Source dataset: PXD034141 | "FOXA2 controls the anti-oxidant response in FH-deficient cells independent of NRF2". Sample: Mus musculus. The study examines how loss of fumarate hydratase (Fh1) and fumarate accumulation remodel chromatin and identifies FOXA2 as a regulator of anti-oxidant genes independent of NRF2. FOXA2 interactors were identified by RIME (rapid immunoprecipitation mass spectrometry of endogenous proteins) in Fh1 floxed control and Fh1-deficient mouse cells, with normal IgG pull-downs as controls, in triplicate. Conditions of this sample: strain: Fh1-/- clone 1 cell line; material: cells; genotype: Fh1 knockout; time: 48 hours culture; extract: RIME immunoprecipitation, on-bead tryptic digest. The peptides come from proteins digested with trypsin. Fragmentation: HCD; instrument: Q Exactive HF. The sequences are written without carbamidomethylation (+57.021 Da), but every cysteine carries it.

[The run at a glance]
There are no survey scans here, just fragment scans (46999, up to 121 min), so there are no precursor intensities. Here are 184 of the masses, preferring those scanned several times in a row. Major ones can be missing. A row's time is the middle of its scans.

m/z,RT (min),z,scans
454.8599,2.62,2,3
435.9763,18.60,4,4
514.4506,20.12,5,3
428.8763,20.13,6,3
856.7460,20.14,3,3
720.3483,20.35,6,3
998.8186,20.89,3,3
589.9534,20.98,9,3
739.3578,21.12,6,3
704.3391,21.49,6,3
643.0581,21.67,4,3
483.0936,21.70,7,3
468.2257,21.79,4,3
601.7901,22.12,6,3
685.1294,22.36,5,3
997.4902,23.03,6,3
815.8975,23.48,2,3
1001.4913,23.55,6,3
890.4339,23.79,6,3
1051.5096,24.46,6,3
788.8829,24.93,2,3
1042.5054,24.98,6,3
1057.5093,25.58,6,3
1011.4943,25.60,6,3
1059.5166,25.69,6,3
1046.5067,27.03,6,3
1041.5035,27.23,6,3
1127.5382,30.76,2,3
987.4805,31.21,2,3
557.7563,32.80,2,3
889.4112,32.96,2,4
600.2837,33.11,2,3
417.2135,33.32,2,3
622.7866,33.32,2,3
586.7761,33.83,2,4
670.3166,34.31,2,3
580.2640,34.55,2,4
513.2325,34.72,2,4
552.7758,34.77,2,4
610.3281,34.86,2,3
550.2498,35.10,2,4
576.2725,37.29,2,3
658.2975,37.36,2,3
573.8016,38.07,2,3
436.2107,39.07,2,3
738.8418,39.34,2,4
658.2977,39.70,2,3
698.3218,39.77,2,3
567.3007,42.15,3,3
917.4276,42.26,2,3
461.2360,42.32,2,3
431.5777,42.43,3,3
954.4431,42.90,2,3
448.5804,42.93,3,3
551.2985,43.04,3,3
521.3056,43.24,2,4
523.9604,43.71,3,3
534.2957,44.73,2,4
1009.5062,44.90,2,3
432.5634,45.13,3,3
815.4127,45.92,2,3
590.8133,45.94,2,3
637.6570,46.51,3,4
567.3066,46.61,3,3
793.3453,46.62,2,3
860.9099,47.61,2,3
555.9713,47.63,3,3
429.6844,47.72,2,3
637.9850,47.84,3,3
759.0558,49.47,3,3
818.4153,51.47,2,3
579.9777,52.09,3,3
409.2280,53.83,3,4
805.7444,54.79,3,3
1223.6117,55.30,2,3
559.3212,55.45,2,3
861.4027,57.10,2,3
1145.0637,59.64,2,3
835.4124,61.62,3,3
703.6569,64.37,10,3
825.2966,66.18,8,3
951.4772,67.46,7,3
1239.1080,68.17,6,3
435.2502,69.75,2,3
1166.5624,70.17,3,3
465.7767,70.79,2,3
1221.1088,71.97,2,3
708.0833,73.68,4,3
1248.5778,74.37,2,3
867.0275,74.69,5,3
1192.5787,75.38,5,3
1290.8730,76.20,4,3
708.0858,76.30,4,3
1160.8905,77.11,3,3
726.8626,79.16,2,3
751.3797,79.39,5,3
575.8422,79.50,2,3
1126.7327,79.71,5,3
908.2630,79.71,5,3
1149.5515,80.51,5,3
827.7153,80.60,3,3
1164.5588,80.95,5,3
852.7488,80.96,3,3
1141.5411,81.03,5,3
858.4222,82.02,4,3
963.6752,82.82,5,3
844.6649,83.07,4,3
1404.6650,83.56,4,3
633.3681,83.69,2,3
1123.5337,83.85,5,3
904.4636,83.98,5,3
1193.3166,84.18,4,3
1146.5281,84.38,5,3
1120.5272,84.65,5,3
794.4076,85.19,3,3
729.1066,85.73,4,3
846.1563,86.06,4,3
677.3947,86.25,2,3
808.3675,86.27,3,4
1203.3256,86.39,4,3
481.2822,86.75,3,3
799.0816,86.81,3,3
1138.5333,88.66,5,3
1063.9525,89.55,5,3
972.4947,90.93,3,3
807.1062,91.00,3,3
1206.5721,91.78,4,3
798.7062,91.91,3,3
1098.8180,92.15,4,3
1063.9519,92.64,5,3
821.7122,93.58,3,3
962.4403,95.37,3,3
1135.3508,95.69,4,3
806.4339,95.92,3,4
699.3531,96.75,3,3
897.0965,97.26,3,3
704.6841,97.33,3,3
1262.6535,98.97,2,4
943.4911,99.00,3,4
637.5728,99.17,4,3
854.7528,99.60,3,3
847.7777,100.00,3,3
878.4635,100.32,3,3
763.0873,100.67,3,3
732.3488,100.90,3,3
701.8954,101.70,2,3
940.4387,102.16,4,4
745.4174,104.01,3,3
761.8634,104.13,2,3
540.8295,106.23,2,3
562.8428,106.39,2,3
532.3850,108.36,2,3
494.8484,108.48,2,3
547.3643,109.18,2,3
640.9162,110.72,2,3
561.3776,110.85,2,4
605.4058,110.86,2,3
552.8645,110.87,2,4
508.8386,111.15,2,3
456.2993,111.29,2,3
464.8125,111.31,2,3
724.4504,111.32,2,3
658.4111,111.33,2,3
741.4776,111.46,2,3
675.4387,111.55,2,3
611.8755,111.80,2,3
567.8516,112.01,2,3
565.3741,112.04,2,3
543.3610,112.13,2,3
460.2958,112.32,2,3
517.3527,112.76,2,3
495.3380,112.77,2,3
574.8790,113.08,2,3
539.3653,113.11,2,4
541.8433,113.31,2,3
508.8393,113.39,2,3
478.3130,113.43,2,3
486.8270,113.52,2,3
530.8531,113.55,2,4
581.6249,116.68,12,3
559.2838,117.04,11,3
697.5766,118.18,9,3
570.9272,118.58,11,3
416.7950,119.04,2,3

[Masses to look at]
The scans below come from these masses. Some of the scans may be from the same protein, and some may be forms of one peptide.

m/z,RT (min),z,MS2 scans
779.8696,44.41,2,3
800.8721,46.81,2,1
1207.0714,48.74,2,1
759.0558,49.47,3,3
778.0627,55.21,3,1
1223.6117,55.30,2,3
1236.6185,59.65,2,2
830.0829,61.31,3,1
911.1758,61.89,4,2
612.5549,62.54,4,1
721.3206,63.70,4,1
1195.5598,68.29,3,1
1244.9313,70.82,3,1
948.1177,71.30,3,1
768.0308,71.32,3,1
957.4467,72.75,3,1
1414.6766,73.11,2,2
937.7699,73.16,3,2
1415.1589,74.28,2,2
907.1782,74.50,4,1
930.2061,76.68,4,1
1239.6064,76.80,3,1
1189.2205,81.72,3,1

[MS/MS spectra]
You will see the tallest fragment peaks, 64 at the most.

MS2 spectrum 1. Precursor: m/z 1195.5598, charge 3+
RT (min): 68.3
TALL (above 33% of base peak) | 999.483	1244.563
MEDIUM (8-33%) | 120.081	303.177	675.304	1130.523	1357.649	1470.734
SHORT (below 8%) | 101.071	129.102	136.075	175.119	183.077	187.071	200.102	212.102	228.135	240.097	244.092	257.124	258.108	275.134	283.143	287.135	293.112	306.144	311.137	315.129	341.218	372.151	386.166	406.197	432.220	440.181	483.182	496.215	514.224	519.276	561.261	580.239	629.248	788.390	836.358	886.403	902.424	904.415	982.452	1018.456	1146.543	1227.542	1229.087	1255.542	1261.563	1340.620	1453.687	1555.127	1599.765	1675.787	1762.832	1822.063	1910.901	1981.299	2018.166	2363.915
Rank 1: ADAQQN(deam)KFNKDQQSAFYEILNMPNLNEEQR, probability 0.98
Protein: Immunoglobulin G-binding protein A (spa, P38507, Staphylococcus aureus), a common contaminant
Peaks accounted for: y1 at 175.119 | y2 at 303.177 | y3 at 432.220 | y4 at 561.261 | y5 at 675.304 | y6 at 788.390 | y7 at 902.424 | y8 at 999.483 | y9 at 1130.523 | y10 at 1244.563 | y11 at 1357.649 | y12 at 1470.734 | y13 at 1599.765 | y14 at 1762.832 | b2 at 187.071 | b3 at 258.108 | b4 at 386.166 | b5 at 514.224 | b6 at 629.248 | b8 at 904.415 | b9 at 1018.456 | b10 at 1146.543 | y8-NH3 at 982.452 | y10-NH3 at 1227.542 | y11-NH3 at 1340.620 | b3-H2O at 240.097 | b5-H2O at 496.215 | b8-H2O at 886.403 | int AQ at 200.102 | int PN at 212.102 | int LN at 228.135 | int QN(deam) at 244.092 | int QQ at 257.124 | int FY-CO at 283.143 | int QSA at 287.135 | int YE at 293.112 | int SAF at 306.144 | int FY at 311.137 | int DAQ at 315.129 | int ILN at 341.218 | int QQN(deam) at 372.151 | int YEI at 406.197 | int FYE at 440.181 | imm Q at 101.071 | imm F at 120.081 | imm Y at 136.075

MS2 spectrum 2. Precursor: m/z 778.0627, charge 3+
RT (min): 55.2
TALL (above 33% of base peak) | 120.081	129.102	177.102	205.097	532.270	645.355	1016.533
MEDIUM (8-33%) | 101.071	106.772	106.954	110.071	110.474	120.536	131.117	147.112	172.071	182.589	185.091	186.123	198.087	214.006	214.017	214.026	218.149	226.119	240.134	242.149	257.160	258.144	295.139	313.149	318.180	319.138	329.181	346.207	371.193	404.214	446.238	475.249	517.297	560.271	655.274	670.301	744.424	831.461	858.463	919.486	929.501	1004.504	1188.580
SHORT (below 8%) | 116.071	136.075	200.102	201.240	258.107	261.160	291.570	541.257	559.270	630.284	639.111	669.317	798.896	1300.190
Rank 1: GFIQSLKDDPSQSANVLGEAQK, probability 0.99
Protein: Immunoglobulin G-binding protein A (spa, P38507, Staphylococcus aureus), a common contaminant
Peaks accounted for: y1 at 147.112 | y3 at 346.207 | y4 at 475.249 | y5 at 532.270 | y6 at 645.355 | y7 at 744.424 | y8 at 858.463 | y9 at 929.501 | y10 at 1016.533 | b2 at 205.097 | b3 at 318.180 | b4 at 446.238 | b9 at 1004.504 | b11 at 1188.580 | y1-H2O at 129.102 | y2-H2O at 257.160 | y2-NH3 at 258.144 | y3-NH3 at 329.181 | a2 at 177.102 | int PS at 185.091 | int AQ at 200.102 | int IQ at 242.149 | int GEA at 258.107 | int FI at 261.160 | int PSQ-H2O at 295.139 | int PSQ at 313.149 | int LGEA at 371.193 | imm Q at 101.071 | imm F at 120.081

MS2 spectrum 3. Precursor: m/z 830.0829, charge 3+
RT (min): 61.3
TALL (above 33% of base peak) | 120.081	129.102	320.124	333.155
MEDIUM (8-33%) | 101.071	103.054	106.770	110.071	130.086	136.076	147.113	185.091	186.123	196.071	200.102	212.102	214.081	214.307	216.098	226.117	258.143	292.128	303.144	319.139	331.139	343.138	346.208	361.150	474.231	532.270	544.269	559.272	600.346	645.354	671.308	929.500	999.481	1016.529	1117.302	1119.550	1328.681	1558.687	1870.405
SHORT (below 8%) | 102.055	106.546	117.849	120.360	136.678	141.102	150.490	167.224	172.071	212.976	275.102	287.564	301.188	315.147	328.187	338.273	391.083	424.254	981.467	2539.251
Rank 1: (ac)-NGFIQSLKDDPSQSANVLGEAQK, probability 0.40
Protein: Immunoglobulin G-binding protein A (spa, P38507, Staphylococcus aureus), a common contaminant, if the peptide is right
Peaks accounted for: y1 at 147.113 | y3 at 346.208 | y5 at 532.270 | y6 at 645.354 | y9 at 929.500 | y10 at 1016.529 | y13 at 1328.681 | b2 at 214.081 | b3 at 361.150 | b4 at 474.231 | y1-H2O at 129.102 | y1-NH3 at 130.086 | y2-NH3 at 258.143 | y19-NH3²⁺ at 999.481 | b2-H2O at 196.071 | b3-H2O at 343.138 | b6-H2O at 671.308 | a3 at 333.155 | int PS at 185.091 | int AQ at 200.102 | int QS at 216.098 | imm Q at 101.071 | imm E at 102.055 | imm F at 120.081

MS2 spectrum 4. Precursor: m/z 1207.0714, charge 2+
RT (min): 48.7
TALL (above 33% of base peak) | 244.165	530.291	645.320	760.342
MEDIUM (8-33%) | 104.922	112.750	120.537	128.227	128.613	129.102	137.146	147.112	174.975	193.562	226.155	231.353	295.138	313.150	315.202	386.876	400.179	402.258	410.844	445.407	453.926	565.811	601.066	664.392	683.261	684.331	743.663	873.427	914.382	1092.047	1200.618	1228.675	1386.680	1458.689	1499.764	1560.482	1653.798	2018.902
Rank 1: DDPSQSANVLGEAQKLN(deam)DSQAPK, probability 0.99
Protein: Immunoglobulin G-binding protein A (spa, P38507, Staphylococcus aureus), a common contaminant
Peaks accounted for: y1 at 147.112 | y2 at 244.165 | y3 at 315.202 | y5 at 530.291 | y6 at 645.320 | y7 at 760.342 | y8 at 873.427 | y11 at 1200.618 | y13 at 1386.680 | y14 at 1499.764 | y21²⁺ at 1092.047 | b9 at 914.382 | b16 at 1653.798 | y1-H2O at 129.102 | y2-H2O at 226.155 | b7-H2O at 683.261 | int PSQ-H2O at 295.138 | int PSQ at 313.150 | int PSQS at 400.179

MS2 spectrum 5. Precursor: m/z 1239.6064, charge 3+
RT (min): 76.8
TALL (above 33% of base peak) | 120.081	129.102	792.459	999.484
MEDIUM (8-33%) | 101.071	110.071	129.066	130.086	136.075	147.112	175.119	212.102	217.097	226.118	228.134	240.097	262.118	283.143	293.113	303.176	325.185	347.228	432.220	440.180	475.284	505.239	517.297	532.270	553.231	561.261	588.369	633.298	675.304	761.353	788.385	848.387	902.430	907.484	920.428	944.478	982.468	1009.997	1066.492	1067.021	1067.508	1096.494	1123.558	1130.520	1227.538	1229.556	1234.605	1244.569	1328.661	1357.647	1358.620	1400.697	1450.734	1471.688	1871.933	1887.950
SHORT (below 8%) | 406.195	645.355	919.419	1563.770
Rank 1: FNKDQQSAFYEILNMPNLNEEQRN(deam)GFIQSLK, probability 0.95
Protein: Immunoglobulin G-binding protein A (spa, P38507, Staphylococcus aureus), a common contaminant
Peaks accounted for: y1 at 147.112 | y3 at 347.228 | y4 at 475.284 | y5 at 588.369 | y7 at 792.459 | y8 at 907.484 | y13 at 1563.770 | y16 at 1887.950 | y16²⁺ at 944.478 | y17²⁺ at 1009.997 | y18²⁺ at 1067.021 | y19²⁺ at 1123.558 | b2 at 262.118 | b4 at 505.239 | b5 at 633.298 | b6 at 761.353 | b7 at 848.387 | b8 at 919.419 | b9 at 1066.492 | b10 at 1229.556 | b12 at 1471.688 | y1-H2O at 129.102 | y1-NH3 at 130.086 | int PN at 212.102 | int LN at 228.134 | int YE at 293.113 | int PNL at 325.185 | int YEI at 406.195 | int FYE at 440.180 | imm Q at 101.071 | imm F at 120.081 | imm Y at 136.075

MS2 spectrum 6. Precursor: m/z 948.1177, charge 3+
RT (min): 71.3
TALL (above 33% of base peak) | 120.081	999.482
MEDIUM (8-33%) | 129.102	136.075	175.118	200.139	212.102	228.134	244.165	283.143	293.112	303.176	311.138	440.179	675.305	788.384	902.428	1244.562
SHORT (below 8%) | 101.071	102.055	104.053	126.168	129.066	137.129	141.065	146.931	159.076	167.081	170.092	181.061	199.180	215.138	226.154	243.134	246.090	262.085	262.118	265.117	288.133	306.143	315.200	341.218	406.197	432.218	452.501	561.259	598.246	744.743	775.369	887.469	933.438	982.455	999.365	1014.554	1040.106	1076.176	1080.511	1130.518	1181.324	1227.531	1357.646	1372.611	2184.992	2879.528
Relative to scan 1, the neutral mass is about 742.33 Da lighter. Recurring here: scan 1's y4, y5, y6, y7, y8, y9, y10 and y11.
Rank 1: FNKD(me)QQSAFYEILNMPNLNEEQR, probability 0.65; or FNK(me)DQQSAFYEILNMPNLNEEQR, probability 0.20
Localization is not certain.
Protein: Immunoglobulin G-binding protein A (spa, P38507, Staphylococcus aureus), a common contaminant
Peaks accounted for, assuming the first: y1 at 175.118 | y2 at 303.176 | y3 at 432.218 | y4 at 561.259 | y5 at 675.305 | y6 at 788.384 | y7 at 902.428 | y8 at 999.482 | y9 at 1130.518 | y10 at 1244.562 | y11 at 1357.646 | b2 at 262.118 | b6 at 775.369 | b8 at 933.438 | b9 at 1080.511 | b11 at 1372.611 | y8-NH3 at 982.455 | y10-NH3 at 1227.531 | int SA-H2O at 141.065 | int SA at 159.076 | int LN-CO at 200.139 | int PN at 212.102 | int EI-CO at 215.138 | int LN at 228.134 | int EI at 243.134 | int NM at 246.090 | int YE-CO at 265.117 | int FY-CO at 283.143 | int SAF-H2O at 288.133 | int YE at 293.112 | int SAF at 306.143 | int FY at 311.138 | int ILN at 341.218 | int YEI at 406.197 | int FYE at 440.179 | imm Q at 101.071 | imm E at 102.055 | imm M at 104.053 | imm F at 120.081 | imm Y at 136.075

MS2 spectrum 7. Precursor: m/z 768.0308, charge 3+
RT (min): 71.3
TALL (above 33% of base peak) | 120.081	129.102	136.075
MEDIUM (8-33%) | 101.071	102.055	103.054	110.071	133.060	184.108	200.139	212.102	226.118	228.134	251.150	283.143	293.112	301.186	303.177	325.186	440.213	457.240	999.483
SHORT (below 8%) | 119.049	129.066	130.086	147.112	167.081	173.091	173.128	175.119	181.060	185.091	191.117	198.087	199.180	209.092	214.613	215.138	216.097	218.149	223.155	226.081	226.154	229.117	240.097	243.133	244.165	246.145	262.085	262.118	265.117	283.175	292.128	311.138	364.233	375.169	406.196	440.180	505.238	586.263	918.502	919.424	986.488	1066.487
Compared with scan 5, the neutral mass is about 1414.73 Da lighter. Shared peaks include scan 5's b2, b4, b8 and b9.
Rank 1: FNKDQQSAFYEILNM(ox)PNLN, probability 0.90
Protein: Immunoglobulin G-binding protein A (spa, P38507, Staphylococcus aureus), a common contaminant
Peaks accounted for: y1 at 133.060 | y2 at 246.145 | y4 at 457.240 | b2 at 262.118 | b4 at 505.238 | b8 at 919.424 | b9 at 1066.487 | y2-H2O at 228.134 | y2-NH3 at 229.117 | y4-NH3 at 440.213 | int PNL at 325.186 | int LNM(ox) at 375.169 | int YEI at 406.196 | int FYE at 440.180 | imm Q at 101.071 | imm E at 102.055 | imm F at 120.081 | imm Y at 136.075

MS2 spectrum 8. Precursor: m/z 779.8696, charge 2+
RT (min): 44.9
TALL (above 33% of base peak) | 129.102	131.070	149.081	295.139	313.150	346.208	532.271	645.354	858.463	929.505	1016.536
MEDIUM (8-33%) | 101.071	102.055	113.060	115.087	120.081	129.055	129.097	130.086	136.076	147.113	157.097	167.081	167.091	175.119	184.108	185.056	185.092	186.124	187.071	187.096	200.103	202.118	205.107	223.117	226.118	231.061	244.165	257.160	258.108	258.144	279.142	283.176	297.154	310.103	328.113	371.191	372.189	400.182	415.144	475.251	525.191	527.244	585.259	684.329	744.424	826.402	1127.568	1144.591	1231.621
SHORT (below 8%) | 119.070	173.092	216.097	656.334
Relative to scan 2, the neutral mass is about 773.44 Da lighter. Shared peaks include that scan's y3, y4, y5, y6, y7, y8, y9 and y10. Shifted by that mass: that scan's b9 to 231.061 (b2 here), b11 to 415.144 (b4 here).
Rank 1: DDPSQSANVLGEAQK, probability 0.99
Protein: Immunoglobulin G-binding protein A (spa, P38507, Staphylococcus aureus), a common contaminant
Peaks accounted for: y1 at 147.113 | y3 at 346.208 | y4 at 475.251 | y5 at 532.271 | y6 at 645.354 | y7 at 744.424 | y8 at 858.463 | y9 at 929.505 | y10 at 1016.536 | y11 at 1144.591 | y12 at 1231.621 | b2 at 231.061 | b3 at 328.113 | b4 at 415.144 | y1-H2O at 129.102 | y1-NH3 at 130.086 | y2-H2O at 257.160 | y2-NH3 at 258.144 | y11-NH3 at 1127.568 | y13-NH3²⁺ at 656.334 | b3-H2O at 310.103 | b5-H2O at 525.191 | int PS-CO at 157.097 | int PS-H2O at 167.081 | int PS at 185.092 | int GE at 187.071 | int AQ at 200.103 | int SQ at 216.097 | int GEA at 258.108 | int PSQ-H2O at 295.139 | int PSQ at 313.150 | int LGEA at 371.191 | int SANV at 372.189 | int PSQS at 400.182 | int PSQSAN at 585.259 | imm Q at 101.071 | imm E at 102.055

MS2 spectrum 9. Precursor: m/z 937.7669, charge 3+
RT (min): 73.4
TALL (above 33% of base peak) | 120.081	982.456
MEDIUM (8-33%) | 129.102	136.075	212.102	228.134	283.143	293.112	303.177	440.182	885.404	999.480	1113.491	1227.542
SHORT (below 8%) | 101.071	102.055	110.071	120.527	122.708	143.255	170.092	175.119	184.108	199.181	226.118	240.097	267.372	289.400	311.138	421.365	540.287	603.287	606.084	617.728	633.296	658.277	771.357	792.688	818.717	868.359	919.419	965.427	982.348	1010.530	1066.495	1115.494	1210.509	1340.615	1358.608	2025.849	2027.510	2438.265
Compared with scan 5, the neutral mass is about 905.52 Da lighter. Recurring here: that scan's b5, b8 and b9.
Rank 1: FNKDQQSAFYEILNMPNLN(-nh3)EEQR, probability 0.70
Protein: Immunoglobulin G-binding protein A (spa, P38507, Staphylococcus aureus), a common contaminant, if the peptide is right
Peaks accounted for: y1 at 175.119 | y2 at 303.177 | y5 at 658.277 | y6 at 771.357 | y7 at 885.404 | y8 at 982.456 | y9 at 1113.491 | y10 at 1227.542 | y11 at 1340.615 | b5 at 633.296 | b8 at 919.419 | b9 at 1066.495 | b11 at 1358.608 | y8-NH3 at 965.427 | y10-NH3 at 1210.509 | int PN-CO at 184.108 | int PN at 212.102 | int LN at 228.134 | int FY-CO at 283.143 | int YE at 293.112 | int FY at 311.138 | int FYE at 440.182 | imm Q at 101.071 | imm E at 102.055 | imm F at 120.081 | imm Y at 136.075

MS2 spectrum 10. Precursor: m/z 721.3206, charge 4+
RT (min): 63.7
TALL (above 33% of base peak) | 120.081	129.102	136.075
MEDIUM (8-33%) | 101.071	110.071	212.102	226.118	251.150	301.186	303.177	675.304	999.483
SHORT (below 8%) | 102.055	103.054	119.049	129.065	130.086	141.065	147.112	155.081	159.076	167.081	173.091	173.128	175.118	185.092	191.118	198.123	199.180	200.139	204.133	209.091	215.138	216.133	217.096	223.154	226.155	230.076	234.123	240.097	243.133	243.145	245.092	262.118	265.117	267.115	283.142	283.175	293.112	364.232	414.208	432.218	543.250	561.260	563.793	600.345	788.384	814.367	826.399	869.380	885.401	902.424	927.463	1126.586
Rank 1: FNKDQQSAFYEILNM(ox)PNLNEEQR plus a calcium ion in place of two protons (+37.947 Da), site not determined, probability 0.40
Protein: Immunoglobulin G-binding protein A (spa, P38507, Staphylococcus aureus), a common contaminant, if the peptide is right
Peaks accounted for: y1 at 175.118 | y2 at 303.177 | y3 at 432.218 | y4 at 561.260 | y5 at 675.304 | y6 at 788.384 | y7 at 902.424 | y8 at 999.483 | b2 at 262.118 | y3-H2O at 414.208 | y4-H2O at 543.250 | y7-NH3 at 885.401 | b2-NH3 at 245.092 | a2 at 234.123 | imm Q at 101.071 | imm E at 102.055 | imm F at 120.081 | imm Y at 136.075

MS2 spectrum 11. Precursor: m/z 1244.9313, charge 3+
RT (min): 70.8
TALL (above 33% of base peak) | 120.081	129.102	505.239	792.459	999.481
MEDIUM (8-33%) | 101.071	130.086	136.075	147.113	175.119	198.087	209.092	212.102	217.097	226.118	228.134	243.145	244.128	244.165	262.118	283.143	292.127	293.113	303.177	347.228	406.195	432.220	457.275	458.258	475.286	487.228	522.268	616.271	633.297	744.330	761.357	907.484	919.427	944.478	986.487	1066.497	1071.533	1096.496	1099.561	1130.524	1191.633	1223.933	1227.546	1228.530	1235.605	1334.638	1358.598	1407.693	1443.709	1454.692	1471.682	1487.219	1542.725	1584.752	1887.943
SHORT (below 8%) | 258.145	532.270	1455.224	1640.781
Against scan 5, the neutral mass is about 15.97 Da heavier. Recurring here: scan 5's b12, y1, y3, y4, y7, y8, y16 and y16²⁺.
Rank 1: FNKDQQSAFYEILNM(ox)PNLNEEQRN(deam)GFIQSLK, probability 0.95
Protein: Immunoglobulin G-binding protein A (spa, P38507, Staphylococcus aureus), a common contaminant
Peaks accounted for: y1 at 147.113 | y3 at 347.228 | y4 at 475.286 | y7 at 792.459 | y8 at 907.484 | y16 at 1887.943 | y16²⁺ at 944.478 | y23²⁺ at 1407.693 | b2 at 262.118 | b4 at 505.239 | b5 at 633.297 | b6 at 761.357 | b8 at 919.427 | b9 at 1066.497 | b11 at 1358.598 | b12 at 1471.682 | b13 at 1584.752 | y1-H2O at 129.102 | y1-NH3 at 130.086 | y4-H2O at 457.275 | y4-NH3 at 458.258 | b4-H2O at 487.228 | b5-NH3 at 616.271 | b6-NH3 at 744.330 | int PN at 212.102 | int LN at 228.134 | int NK at 243.145 | int KD at 244.128 | int YE at 293.113 | int YEI at 406.195 | imm Q at 101.071 | imm F at 120.081 | imm Y at 136.075

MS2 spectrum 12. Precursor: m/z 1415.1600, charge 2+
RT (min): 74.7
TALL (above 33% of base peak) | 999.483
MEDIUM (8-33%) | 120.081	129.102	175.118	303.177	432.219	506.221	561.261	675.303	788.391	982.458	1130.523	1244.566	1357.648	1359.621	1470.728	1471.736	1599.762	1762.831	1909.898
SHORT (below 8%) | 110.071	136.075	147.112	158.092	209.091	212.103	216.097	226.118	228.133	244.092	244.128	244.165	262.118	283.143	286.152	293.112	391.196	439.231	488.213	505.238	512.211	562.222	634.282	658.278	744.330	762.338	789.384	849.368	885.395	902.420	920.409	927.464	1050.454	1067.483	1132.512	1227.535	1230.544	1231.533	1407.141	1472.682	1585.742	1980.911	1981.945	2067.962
Against scan 1, this peptide measures about 755.35 Da lighter. The peaks in common include that scan's y7, y8, y9, y10, y11, y12, y13 and y14. Shifted by that mass: scan 1's b10 to 391.196 (b3 here).
Rank 1: FN(deam)KDQQSAFYEILNMPNLNEEQR, probability 0.85; or FNKDQ(deam)QSAFYEILNMPNLNEEQR, probability 0.05
Localization is not certain.
Protein: Immunoglobulin G-binding protein A (spa, P38507, Staphylococcus aureus), a common contaminant
Peaks accounted for, assuming the first: y1 at 175.118 | y2 at 303.177 | y3 at 432.219 | y4 at 561.261 | y5 at 675.303 | y6 at 788.391 | y7 at 902.420 | y8 at 999.483 | y9 at 1130.523 | y10 at 1244.566 | y11 at 1357.648 | y12 at 1470.728 | y13 at 1599.762 | y14 at 1762.831 | y15 at 1909.898 | y16 at 1980.911 | y17 at 2067.962 | b3 at 391.196 | b4 at 506.221 | b5 at 634.282 | b6 at 762.338 | b7 at 849.368 | b8 at 920.409 | b9 at 1067.483 | b10 at 1230.544 | b12 at 1472.682 | b13 at 1585.742 | y1-NH3 at 158.092 | y2-NH3 at 286.152 | y5-NH3 at 658.278 | y7-NH3 at 885.395 | y8-NH3 at 982.458 | y10-NH3 at 1227.535 | b4-H2O at 488.213 | b6-H2O at 744.330 | b9-NH3 at 1050.454 | int PN at 212.103 | int QS at 216.097 | int LN at 228.133 | int DQ at 244.092 | int N(deam)K at 244.128 | int YE at 293.112 | int PNLN at 439.231 | imm F at 120.081 | imm Y at 136.075 | y12 iso1 at 1471.736

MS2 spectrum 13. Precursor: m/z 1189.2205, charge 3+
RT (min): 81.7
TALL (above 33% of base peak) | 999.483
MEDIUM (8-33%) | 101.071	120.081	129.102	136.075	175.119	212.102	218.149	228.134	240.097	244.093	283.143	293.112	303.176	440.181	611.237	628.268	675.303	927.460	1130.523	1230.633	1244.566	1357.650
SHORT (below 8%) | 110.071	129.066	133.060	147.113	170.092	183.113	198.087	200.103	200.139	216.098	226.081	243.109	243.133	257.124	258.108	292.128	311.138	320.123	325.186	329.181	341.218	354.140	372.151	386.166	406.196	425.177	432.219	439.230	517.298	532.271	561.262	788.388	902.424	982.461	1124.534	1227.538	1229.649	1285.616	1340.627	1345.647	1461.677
Rank 1: no reliable match

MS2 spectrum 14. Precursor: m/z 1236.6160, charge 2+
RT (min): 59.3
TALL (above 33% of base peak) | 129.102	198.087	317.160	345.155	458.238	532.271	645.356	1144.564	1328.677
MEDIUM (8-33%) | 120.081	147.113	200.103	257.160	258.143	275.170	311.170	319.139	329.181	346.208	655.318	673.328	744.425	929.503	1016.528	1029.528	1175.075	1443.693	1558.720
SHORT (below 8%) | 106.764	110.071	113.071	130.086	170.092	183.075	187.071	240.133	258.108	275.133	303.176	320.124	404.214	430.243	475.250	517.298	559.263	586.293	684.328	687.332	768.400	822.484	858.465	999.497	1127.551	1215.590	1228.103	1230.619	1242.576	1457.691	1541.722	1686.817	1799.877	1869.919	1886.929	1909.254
Compared with scan 2, this peptide measures about 140.05 Da heavier. Shared peaks include that scan's y3, y4, y5, y6, y7, y8, y9 and y10. Moved by the same mass: that scan's b2 to 345.155 (b3 here), b3 to 458.238 (b4 here), b4 to 586.293 (b5 here), b9 to 1144.564 (b10 here).
Rank 1: (+26)-NGFIQSLKDDPSQSANVLGEAQK, probability 0.90
Protein: Immunoglobulin G-binding protein A (spa, P38507, Staphylococcus aureus), a common contaminant
Peaks accounted for: y1 at 147.113 | y2 at 275.170 | y3 at 346.208 | y4 at 475.250 | y5 at 532.271 | y6 at 645.356 | y7 at 744.425 | y8 at 858.465 | y9 at 929.503 | y10 at 1016.528 | y13 at 1328.677 | y14 at 1443.693 | y15 at 1558.720 | y16 at 1686.817 | y18 at 1886.929 | b2 at 198.087 | b3 at 345.155 | b4 at 458.238 | b5 at 586.293 | b6 at 673.328 | b9 at 1029.528 | b10 at 1144.564 | b19²⁺ at 999.497 | y1-H2O at 129.102 | y1-NH3 at 130.086 | y2-H2O at 257.160 | y2-NH3 at 258.143 | y3-NH3 at 329.181 | y18-NH3 at 1869.919 | b6-H2O at 655.318 | b7-H2O at 768.400 | a1 at 113.071 | a2 at 170.092 | a3 at 317.160 | a4 at 430.243 | p-NH3²⁺ at 1228.103 | int GE at 187.071 | int AQ at 200.103 | int GEA at 258.108 | imm F at 120.081

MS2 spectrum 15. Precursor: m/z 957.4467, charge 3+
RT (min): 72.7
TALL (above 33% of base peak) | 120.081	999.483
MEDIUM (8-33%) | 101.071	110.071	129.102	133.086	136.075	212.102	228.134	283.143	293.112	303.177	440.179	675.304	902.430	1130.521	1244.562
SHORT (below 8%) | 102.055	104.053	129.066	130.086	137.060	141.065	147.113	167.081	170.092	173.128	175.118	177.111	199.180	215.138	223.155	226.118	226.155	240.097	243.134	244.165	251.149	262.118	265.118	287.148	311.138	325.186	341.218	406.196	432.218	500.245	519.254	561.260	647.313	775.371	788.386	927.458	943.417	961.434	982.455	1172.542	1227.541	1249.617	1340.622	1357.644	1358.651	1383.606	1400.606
Relative to scan 12, this peptide measures about 41.01 Da heavier. The peaks in common include scan 12's y2, y4, y6, y7, y8, y9, y10 and y11. Shifted by that mass: that scan's b3 to 432.218, b5 to 675.304, b8 to 961.434.
Rank 1: FNK(ac)DQQSAFYEILNMPNLNEEQR, probability 0.85
Protein: Immunoglobulin G-binding protein A (spa, P38507, Staphylococcus aureus), a common contaminant
Peaks accounted for: y1 at 175.118 | y2 at 303.177 | y4 at 561.260 | y6 at 788.386 | y7 at 902.430 | y8 at 999.483 | y8²⁺ at 500.245 | y9 at 1130.521 | y10 at 1244.562 | y11 at 1357.644 | b2 at 262.118 | b3 at 432.218 | b5 at 675.304 | b8 at 961.434 | b11 at 1400.606 | y8-NH3 at 982.455 | y10-NH3 at 1227.541 | y11-NH3 at 1340.622 | b8-H2O at 943.417 | a5 at 647.313 | int PN at 212.102 | int EI-CO at 215.138 | int LN at 228.134 | int EI at 243.134 | int YE-CO at 265.118 | int FY-CO at 283.143 | int YE at 293.112 | int FY at 311.138 | int PNL at 325.186 | int ILN at 341.218 | int YEI at 406.196 | int FYE at 440.179 | imm Q at 101.071 | imm E at 102.055 | imm M at 104.053 | imm F at 120.081 | imm Y at 136.075 | y11 iso1 at 1358.651

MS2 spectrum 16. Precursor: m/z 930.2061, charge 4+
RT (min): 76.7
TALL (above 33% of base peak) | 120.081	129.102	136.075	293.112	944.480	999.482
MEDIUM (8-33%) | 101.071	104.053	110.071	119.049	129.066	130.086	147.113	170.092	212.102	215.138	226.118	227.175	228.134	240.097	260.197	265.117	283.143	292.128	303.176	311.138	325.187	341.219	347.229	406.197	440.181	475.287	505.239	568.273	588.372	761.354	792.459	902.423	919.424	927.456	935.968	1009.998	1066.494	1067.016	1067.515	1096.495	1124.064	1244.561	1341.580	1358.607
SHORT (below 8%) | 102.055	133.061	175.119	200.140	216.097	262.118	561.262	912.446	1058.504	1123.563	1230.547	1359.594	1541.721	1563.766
Rank 1: FNKDQQSAFYEILNMPNLNEEQRN(deam)GFIQSLK with an M+1 precursor, probability 0.80; or FNKDQQSAFYEILNMPNLN(deam)EEQRNGFIQSLK with an M+1 precursor, probability 0.05
Protein: Immunoglobulin G-binding protein A (spa, P38507, Staphylococcus aureus), a common contaminant
Peaks accounted for, assuming the first: y1 at 147.113 | y2 at 260.197 | y3 at 347.229 | y4 at 475.287 | y5 at 588.372 | y7 at 792.459 | y13 at 1563.766 | y16²⁺ at 944.480 | y17²⁺ at 1009.998 | y18²⁺ at 1067.016 | y19²⁺ at 1123.563 | b2 at 262.118 | b4 at 505.239 | b6 at 761.354 | b8 at 919.424 | b9 at 1066.494 | b11 at 1358.607 | y1-H2O at 129.102 | y1-NH3 at 130.086 | y16-NH3²⁺ at 935.968 | y18-NH3²⁺ at 1058.504 | b11-NH3 at 1341.580 | int LN-CO at 200.140 | int PN at 212.102 | int QS at 216.097 | int IL at 227.175 | int LN at 228.134 | int YE-CO at 265.117 | int FY-CO at 283.143 | int YE at 293.112 | int FY at 311.138 | int PNL at 325.187 | int ILN at 341.219 | int YEI at 406.197 | int FYE at 440.181 | int PNLNE at 568.273 | imm Q at 101.071 | imm E at 102.055 | imm M at 104.053 | imm F at 120.081 | imm Y at 136.075 | y18²⁺ iso1 at 1067.515 | y19²⁺ iso1 at 1124.064

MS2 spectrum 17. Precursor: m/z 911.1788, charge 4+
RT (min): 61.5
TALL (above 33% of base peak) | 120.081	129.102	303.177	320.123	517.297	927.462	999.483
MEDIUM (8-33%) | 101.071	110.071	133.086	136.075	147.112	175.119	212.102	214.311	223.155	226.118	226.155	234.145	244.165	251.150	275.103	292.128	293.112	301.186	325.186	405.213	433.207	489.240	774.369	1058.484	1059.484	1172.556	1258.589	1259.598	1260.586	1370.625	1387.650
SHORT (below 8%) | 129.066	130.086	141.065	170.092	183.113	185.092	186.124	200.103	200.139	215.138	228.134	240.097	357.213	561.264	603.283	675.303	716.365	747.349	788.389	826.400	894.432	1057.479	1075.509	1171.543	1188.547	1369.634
Rank 1: none found

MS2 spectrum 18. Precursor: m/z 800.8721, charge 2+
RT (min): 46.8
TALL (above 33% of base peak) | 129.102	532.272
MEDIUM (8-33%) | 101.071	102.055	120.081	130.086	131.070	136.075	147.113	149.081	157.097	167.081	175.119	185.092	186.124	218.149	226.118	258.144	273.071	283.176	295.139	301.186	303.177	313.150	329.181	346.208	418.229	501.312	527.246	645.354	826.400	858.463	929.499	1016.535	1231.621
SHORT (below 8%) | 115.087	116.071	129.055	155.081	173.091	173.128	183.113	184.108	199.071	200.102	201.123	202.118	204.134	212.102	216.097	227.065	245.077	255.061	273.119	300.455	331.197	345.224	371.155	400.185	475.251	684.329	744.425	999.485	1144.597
Compared with scan 8, this peptide measures about 42.01 Da heavier. The peaks in common include that scan's y5, y6, y7, y8, y9, y10, y11 and y12. Shifted by that mass: scan 8's b2 to 273.071.
Rank 1: (ac)-DDPSQSANVLGEAQK, probability 0.85
Protein: Immunoglobulin G-binding protein A (spa, P38507, Staphylococcus aureus), a common contaminant
Peaks accounted for: y1 at 147.113 | y3 at 346.208 | y4 at 475.251 | y5 at 532.272 | y6 at 645.354 | y7 at 744.425 | y8 at 858.463 | y9 at 929.499 | y10 at 1016.535 | y11 at 1144.597 | y12 at 1231.621 | b2 at 273.071 | y1-H2O at 129.102 | y1-NH3 at 130.086 | y2-NH3 at 258.144 | y3-NH3 at 329.181 | b2-H2O at 255.061 | a2 at 245.077 | int SAN at 273.119 | int PSQ-H2O at 295.139 | int PSQ at 313.150 | int PSQS at 400.185 | imm Q at 101.071 | imm E at 102.055

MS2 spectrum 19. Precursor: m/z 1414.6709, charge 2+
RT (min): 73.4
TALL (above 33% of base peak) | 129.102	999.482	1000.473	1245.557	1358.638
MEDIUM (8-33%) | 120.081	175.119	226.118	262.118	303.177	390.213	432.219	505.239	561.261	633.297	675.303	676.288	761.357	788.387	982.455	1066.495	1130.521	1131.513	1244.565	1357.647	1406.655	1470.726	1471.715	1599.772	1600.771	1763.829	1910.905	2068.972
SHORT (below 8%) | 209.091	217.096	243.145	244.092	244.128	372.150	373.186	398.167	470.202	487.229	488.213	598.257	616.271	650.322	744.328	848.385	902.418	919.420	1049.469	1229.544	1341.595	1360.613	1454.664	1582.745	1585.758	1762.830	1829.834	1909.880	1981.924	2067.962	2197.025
Relative to scan 12, this peptide measures about 0.98 Da lighter. The peaks in common include scan 12's y8, y9, y10, y11, y12, y13, y14 and y17. Moved by the same mass: that scan's b3 to 390.213, b4 to 505.239, b5 to 633.297, b6 to 761.357, b7 to 848.385.
Rank 1: FNKDQQSAFYEILNMPNLNEEQR, probability 0.99
Protein: Immunoglobulin G-binding protein A (spa, P38507, Staphylococcus aureus), a common contaminant
Peaks accounted for: y1 at 175.119 | y2 at 303.177 | y3 at 432.219 | y4 at 561.261 | y5 at 675.303 | y6 at 788.387 | y8 at 999.482 | y9 at 1130.521 | y10 at 1244.565 | y11 at 1357.647 | y12 at 1470.726 | y13 at 1599.772 | y14 at 1762.830 | y17 at 2067.962 | b2 at 262.118 | b3 at 390.213 | b4 at 505.239 | b5 at 633.297 | b6 at 761.357 | b7 at 848.385 | b8 at 919.420 | b9 at 1066.495 | b10 at 1229.544 | b15 at 1829.834 | y8-NH3 at 982.455 | y13-NH3 at 1582.745 | b3-NH3 at 373.186 | b4-H2O at 487.229 | b4-NH3 at 488.213 | b5-NH3 at 616.271 | b6-NH3 at 744.328 | b9-NH3 at 1049.469 | b12-NH3 at 1454.664 | int NK at 243.145 | int DQ at 244.092 | int KD at 244.128 | int DQQ at 372.150 | imm F at 120.081 | y13 iso1 at 1600.771 | y17 iso1 at 2068.972

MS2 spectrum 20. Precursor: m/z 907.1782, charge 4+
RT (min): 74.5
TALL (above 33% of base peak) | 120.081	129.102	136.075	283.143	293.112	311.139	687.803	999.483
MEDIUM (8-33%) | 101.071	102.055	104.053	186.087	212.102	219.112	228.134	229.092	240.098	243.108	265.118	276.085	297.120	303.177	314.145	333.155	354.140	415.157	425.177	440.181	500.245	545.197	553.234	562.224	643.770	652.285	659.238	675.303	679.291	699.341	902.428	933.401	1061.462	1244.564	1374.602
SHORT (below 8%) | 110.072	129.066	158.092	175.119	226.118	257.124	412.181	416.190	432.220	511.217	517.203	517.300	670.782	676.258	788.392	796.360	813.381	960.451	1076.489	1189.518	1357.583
Rank 1: (+26)-ADAQQNKFNKDQQSAFYEILNM(ox)PNLNEEQR, probability 0.35
Protein: Immunoglobulin G-binding protein A (spa, P38507, Staphylococcus aureus), a common contaminant, if the peptide is right
Peaks accounted for: y1 at 175.119 | y2 at 303.177 | y3 at 432.220 | y5 at 675.303 | y6 at 788.392 | y7 at 902.428 | y8 at 999.483 | y8²⁺ at 500.245 | b4 at 412.181 | y1-NH3 at 158.092 | int FYE at 440.181 | int AFYE at 511.217 | imm Q at 101.071 | imm E at 102.055 | imm M at 104.053 | imm F at 120.081 | imm Y at 136.075

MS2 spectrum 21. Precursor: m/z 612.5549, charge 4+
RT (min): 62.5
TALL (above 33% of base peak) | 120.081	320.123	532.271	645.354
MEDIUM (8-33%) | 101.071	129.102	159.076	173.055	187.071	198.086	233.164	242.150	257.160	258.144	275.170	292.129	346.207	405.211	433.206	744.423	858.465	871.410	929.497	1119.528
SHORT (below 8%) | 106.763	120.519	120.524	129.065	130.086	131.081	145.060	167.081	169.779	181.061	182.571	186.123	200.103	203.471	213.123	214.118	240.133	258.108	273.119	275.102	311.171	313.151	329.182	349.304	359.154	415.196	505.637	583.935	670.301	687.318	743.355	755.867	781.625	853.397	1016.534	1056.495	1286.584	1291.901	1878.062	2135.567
Compared with scan 14, this peptide measures about 25.03 Da lighter. Shared peaks include scan 14's y2, y3, y5, y6, y7, y8, y9 and y10. Moved by the same mass: that scan's b2 to 173.055, b3 to 320.123, b4 to 433.206, b10 to 1119.528.
Rank 1: N(deam)GFIQSLKDDPSQSANVLGEAQK, probability 0.98
Protein: Immunoglobulin G-binding protein A (spa, P38507, Staphylococcus aureus), a common contaminant
Peaks accounted for: y2 at 275.170 | y3 at 346.207 | y5 at 532.271 | y6 at 645.354 | y7 at 744.423 | y8 at 858.465 | y9 at 929.497 | y10 at 1016.534 | b2 at 173.055 | b3 at 320.123 | b4 at 433.206 | b10 at 1119.528 | y1-H2O at 129.102 | y1-NH3 at 130.086 | y2-H2O at 257.160 | y2-NH3 at 258.144 | y3-NH3 at 329.182 | b4-H2O at 415.196 | b12-NH3 at 1286.584 | a2 at 145.060 | a3 at 292.129 | a4 at 405.211 | int SA-CO at 131.081 | int SA at 159.076 | int NV-CO at 186.123 | int GE at 187.071 | int AQ at 200.103 | int NV at 214.118 | int IQ at 242.150 | int GEA at 258.108 | int SAN at 273.119 | int PSQ at 313.151 | int KDD at 359.154 | imm Q at 101.071 | imm F at 120.081

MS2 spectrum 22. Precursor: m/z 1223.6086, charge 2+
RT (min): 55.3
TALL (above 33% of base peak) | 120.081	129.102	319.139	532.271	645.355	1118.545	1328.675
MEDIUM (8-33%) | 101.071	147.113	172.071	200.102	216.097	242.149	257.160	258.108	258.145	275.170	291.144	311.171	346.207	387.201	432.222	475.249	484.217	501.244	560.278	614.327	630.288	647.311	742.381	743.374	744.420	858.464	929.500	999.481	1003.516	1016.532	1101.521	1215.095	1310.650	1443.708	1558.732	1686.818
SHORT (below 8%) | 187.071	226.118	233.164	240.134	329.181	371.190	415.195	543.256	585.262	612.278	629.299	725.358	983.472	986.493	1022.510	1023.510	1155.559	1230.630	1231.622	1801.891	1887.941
Relative to scan 21, this peptide measures about 0.99 Da lighter. Shared peaks include that scan's y2, y3, y5, y6, y7, y8, y9 and y10. Moved by the same mass: scan 21's b2 to 172.071, b3 to 319.139, b4 to 432.222, b10 to 1118.545.
Rank 1: NGFIQSLKDDPSQSANVLGEAQK, probability 0.99
Protein: Immunoglobulin G-binding protein A (spa, P38507, Staphylococcus aureus), a common contaminant
Peaks accounted for: y1 at 147.113 | y2 at 275.170 | y3 at 346.207 | y4 at 475.249 | y5 at 532.271 | y6 at 645.355 | y7 at 744.420 | y8 at 858.464 | y9 at 929.500 | y10 at 1016.532 | y12 at 1231.622 | y13 at 1328.675 | y14 at 1443.708 | y15 at 1558.732 | y16 at 1686.818 | b2 at 172.071 | b3 at 319.139 | b4 at 432.222 | b5 at 560.278 | b6 at 647.311 | b9 at 1003.516 | b10 at 1118.545 | b19²⁺ at 986.493 | y1-H2O at 129.102 | y2-H2O at 257.160 | y2-NH3 at 258.145 | y3-NH3 at 329.181 | y19-NH3²⁺ at 999.481 | b4-NH3 at 415.195 | b5-NH3 at 543.256 | b6-H2O at 629.299 | b6-NH3 at 630.288 | b7-H2O at 742.381 | b7-NH3 at 743.374 | b10-NH3 at 1101.521 | a3 at 291.144 | p-NH3²⁺ at 1215.095 | int GE at 187.071 | int AQ at 200.102 | int QS at 216.097 | int IQ at 242.149 | int GEA at 258.108 | int LGEA at 371.190 | int PSQSAN at 585.262 | imm Q at 101.071 | imm F at 120.081

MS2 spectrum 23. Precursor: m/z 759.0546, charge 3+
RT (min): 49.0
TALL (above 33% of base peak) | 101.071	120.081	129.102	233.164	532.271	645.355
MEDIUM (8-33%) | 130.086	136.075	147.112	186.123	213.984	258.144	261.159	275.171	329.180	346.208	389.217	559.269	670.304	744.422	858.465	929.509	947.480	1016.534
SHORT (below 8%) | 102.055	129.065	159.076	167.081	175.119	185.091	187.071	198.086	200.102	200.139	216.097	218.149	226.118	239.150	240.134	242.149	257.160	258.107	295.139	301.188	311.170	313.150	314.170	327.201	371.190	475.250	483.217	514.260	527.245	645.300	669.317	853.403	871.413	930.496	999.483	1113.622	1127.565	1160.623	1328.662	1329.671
Compared with scan 2, the neutral mass is about 57.02 Da lighter. Recurring here: that scan's y3, y4, y5, y6, y7, y8, y9 and y10. Shifted by that mass: scan 2's b3 to 261.159 (b2 here), b4 to 389.217 (b3 here), b9 to 947.480 (b8 here).
Rank 1: FIQSLKDDPSQSANVLGEAQK, probability 0.99
Protein: Immunoglobulin G-binding protein A (spa, P38507, Staphylococcus aureus), a common contaminant
Peaks accounted for: y1 at 147.112 | y2 at 275.171 | y3 at 346.208 | y4 at 475.250 | y5 at 532.271 | y6 at 645.355 | y7 at 744.422 | y8 at 858.465 | y9 at 929.509 | y10 at 1016.534 | b2 at 261.159 | b3 at 389.217 | b8 at 947.480 | y1-H2O at 129.102 | y1-NH3 at 130.086 | y2-H2O at 257.160 | y2-NH3 at 258.144 | y3-NH3 at 329.180 | y5-H2O at 514.260 | y11-NH3 at 1127.565 | y19-NH3²⁺ at 999.483 | a2 at 233.164 | int SA at 159.076 | int PS-H2O at 167.081 | int PS at 185.091 | int GE at 187.071 | int QS-H2O at 198.086 | int AQ at 200.102 | int QS at 216.097 | int IQ at 242.149 | int GEA at 258.107 | int PSQ-H2O at 295.139 | int PSQ at 313.150 | int NVL at 327.201 | int LGEA at 371.190 | imm Q at 101.071 | imm E at 102.055 | imm F at 120.081

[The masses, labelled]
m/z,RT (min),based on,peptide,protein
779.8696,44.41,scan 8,DDPSQSANVLGEAQK,"spa of Staphylococcus aureus, a contaminant"
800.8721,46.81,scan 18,(ac)-DDPSQSANVLGEAQK,"spa of Staphylococcus aureus, a contaminant"
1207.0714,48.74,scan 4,DDPSQSANVLGEAQKLN(deam)DSQAPK,"spa of Staphylococcus aureus, a contaminant"
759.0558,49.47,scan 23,FIQSLKDDPSQSANVLGEAQK,"spa of Staphylococcus aureus, a contaminant"
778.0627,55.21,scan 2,GFIQSLKDDPSQSANVLGEAQK,"spa of Staphylococcus aureus, a contaminant"
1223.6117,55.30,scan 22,NGFIQSLKDDPSQSANVLGEAQK,"spa of Staphylococcus aureus, a contaminant"
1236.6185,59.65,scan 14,(+26)-NGFIQSLKDDPSQSANVLGEAQK,"spa of Staphylococcus aureus, a contaminant"
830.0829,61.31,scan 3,(ac)-NGFIQSLKDDPSQSANVLGEAQK (only a guess),"spa of Staphylococcus aureus, a contaminant, if the peptide is right"
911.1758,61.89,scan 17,unknown,-
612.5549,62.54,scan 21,N(deam)GFIQSLKDDPSQSANVLGEAQK,"spa of Staphylococcus aureus, a contaminant"
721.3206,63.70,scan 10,FNKDQQSAFYEILNM(ox)PNLNEEQR + a calcium ion in place of two protons (+37.947 Da) (site open) (only a guess),"spa of Staphylococcus aureus, a contaminant, if the peptide is right"
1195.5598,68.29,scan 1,ADAQQN(deam)KFNKDQQSAFYEILNMPNLNEEQR,"spa of Staphylococcus aureus, a contaminant"
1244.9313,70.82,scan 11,FNKDQQSAFYEILNM(ox)PNLNEEQRN(deam)GFIQSLK,"spa of Staphylococcus aureus, a contaminant"
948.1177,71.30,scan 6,FNKD(me)QQSAFYEILNMPNLNEEQR (site uncertain),"spa of Staphylococcus aureus, a contaminant"
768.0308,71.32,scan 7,FNKDQQSAFYEILNM(ox)PNLN,"spa of Staphylococcus aureus, a contaminant"
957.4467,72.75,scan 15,FNK(ac)DQQSAFYEILNMPNLNEEQR,"spa of Staphylococcus aureus, a contaminant"
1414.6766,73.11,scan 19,FNKDQQSAFYEILNMPNLNEEQR,"spa of Staphylococcus aureus, a contaminant"
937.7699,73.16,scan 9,FNKDQQSAFYEILNMPNLN(-nh3)EEQR (uncertain),"spa of Staphylococcus aureus, a contaminant, if the peptide is right"
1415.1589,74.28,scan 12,FN(deam)KDQQSAFYEILNMPNLNEEQR (site uncertain),"spa of Staphylococcus aureus, a contaminant"
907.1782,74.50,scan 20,(+26)-ADAQQNKFNKDQQSAFYEILNM(ox)PNLNEEQR (only a guess),"spa of Staphylococcus aureus, a contaminant, if the peptide is right"
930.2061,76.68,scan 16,FNKDQQSAFYEILNMPNLNEEQRN(deam)GFIQSLK with an M+1 precursor (uncertain),"spa of Staphylococcus aureus, a contaminant"
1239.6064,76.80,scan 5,FNKDQQSAFYEILNMPNLNEEQRN(deam)GFIQSLK,"spa of Staphylococcus aureus, a contaminant"
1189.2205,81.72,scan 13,unknown,-

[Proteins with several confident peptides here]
- Scans 1, 2, 4, 5, 6, 7, 8, 11, 12, 14, 15, 16, 18, 19, 21, 22 and 23: 9 peptides of Immunoglobulin G-binding protein A (spa, P38507, Staphylococcus aureus), a common contaminant. These scans cover residues 62-130 of its 508 residues. Scans 3, 9, 10 and 20 may belong here too.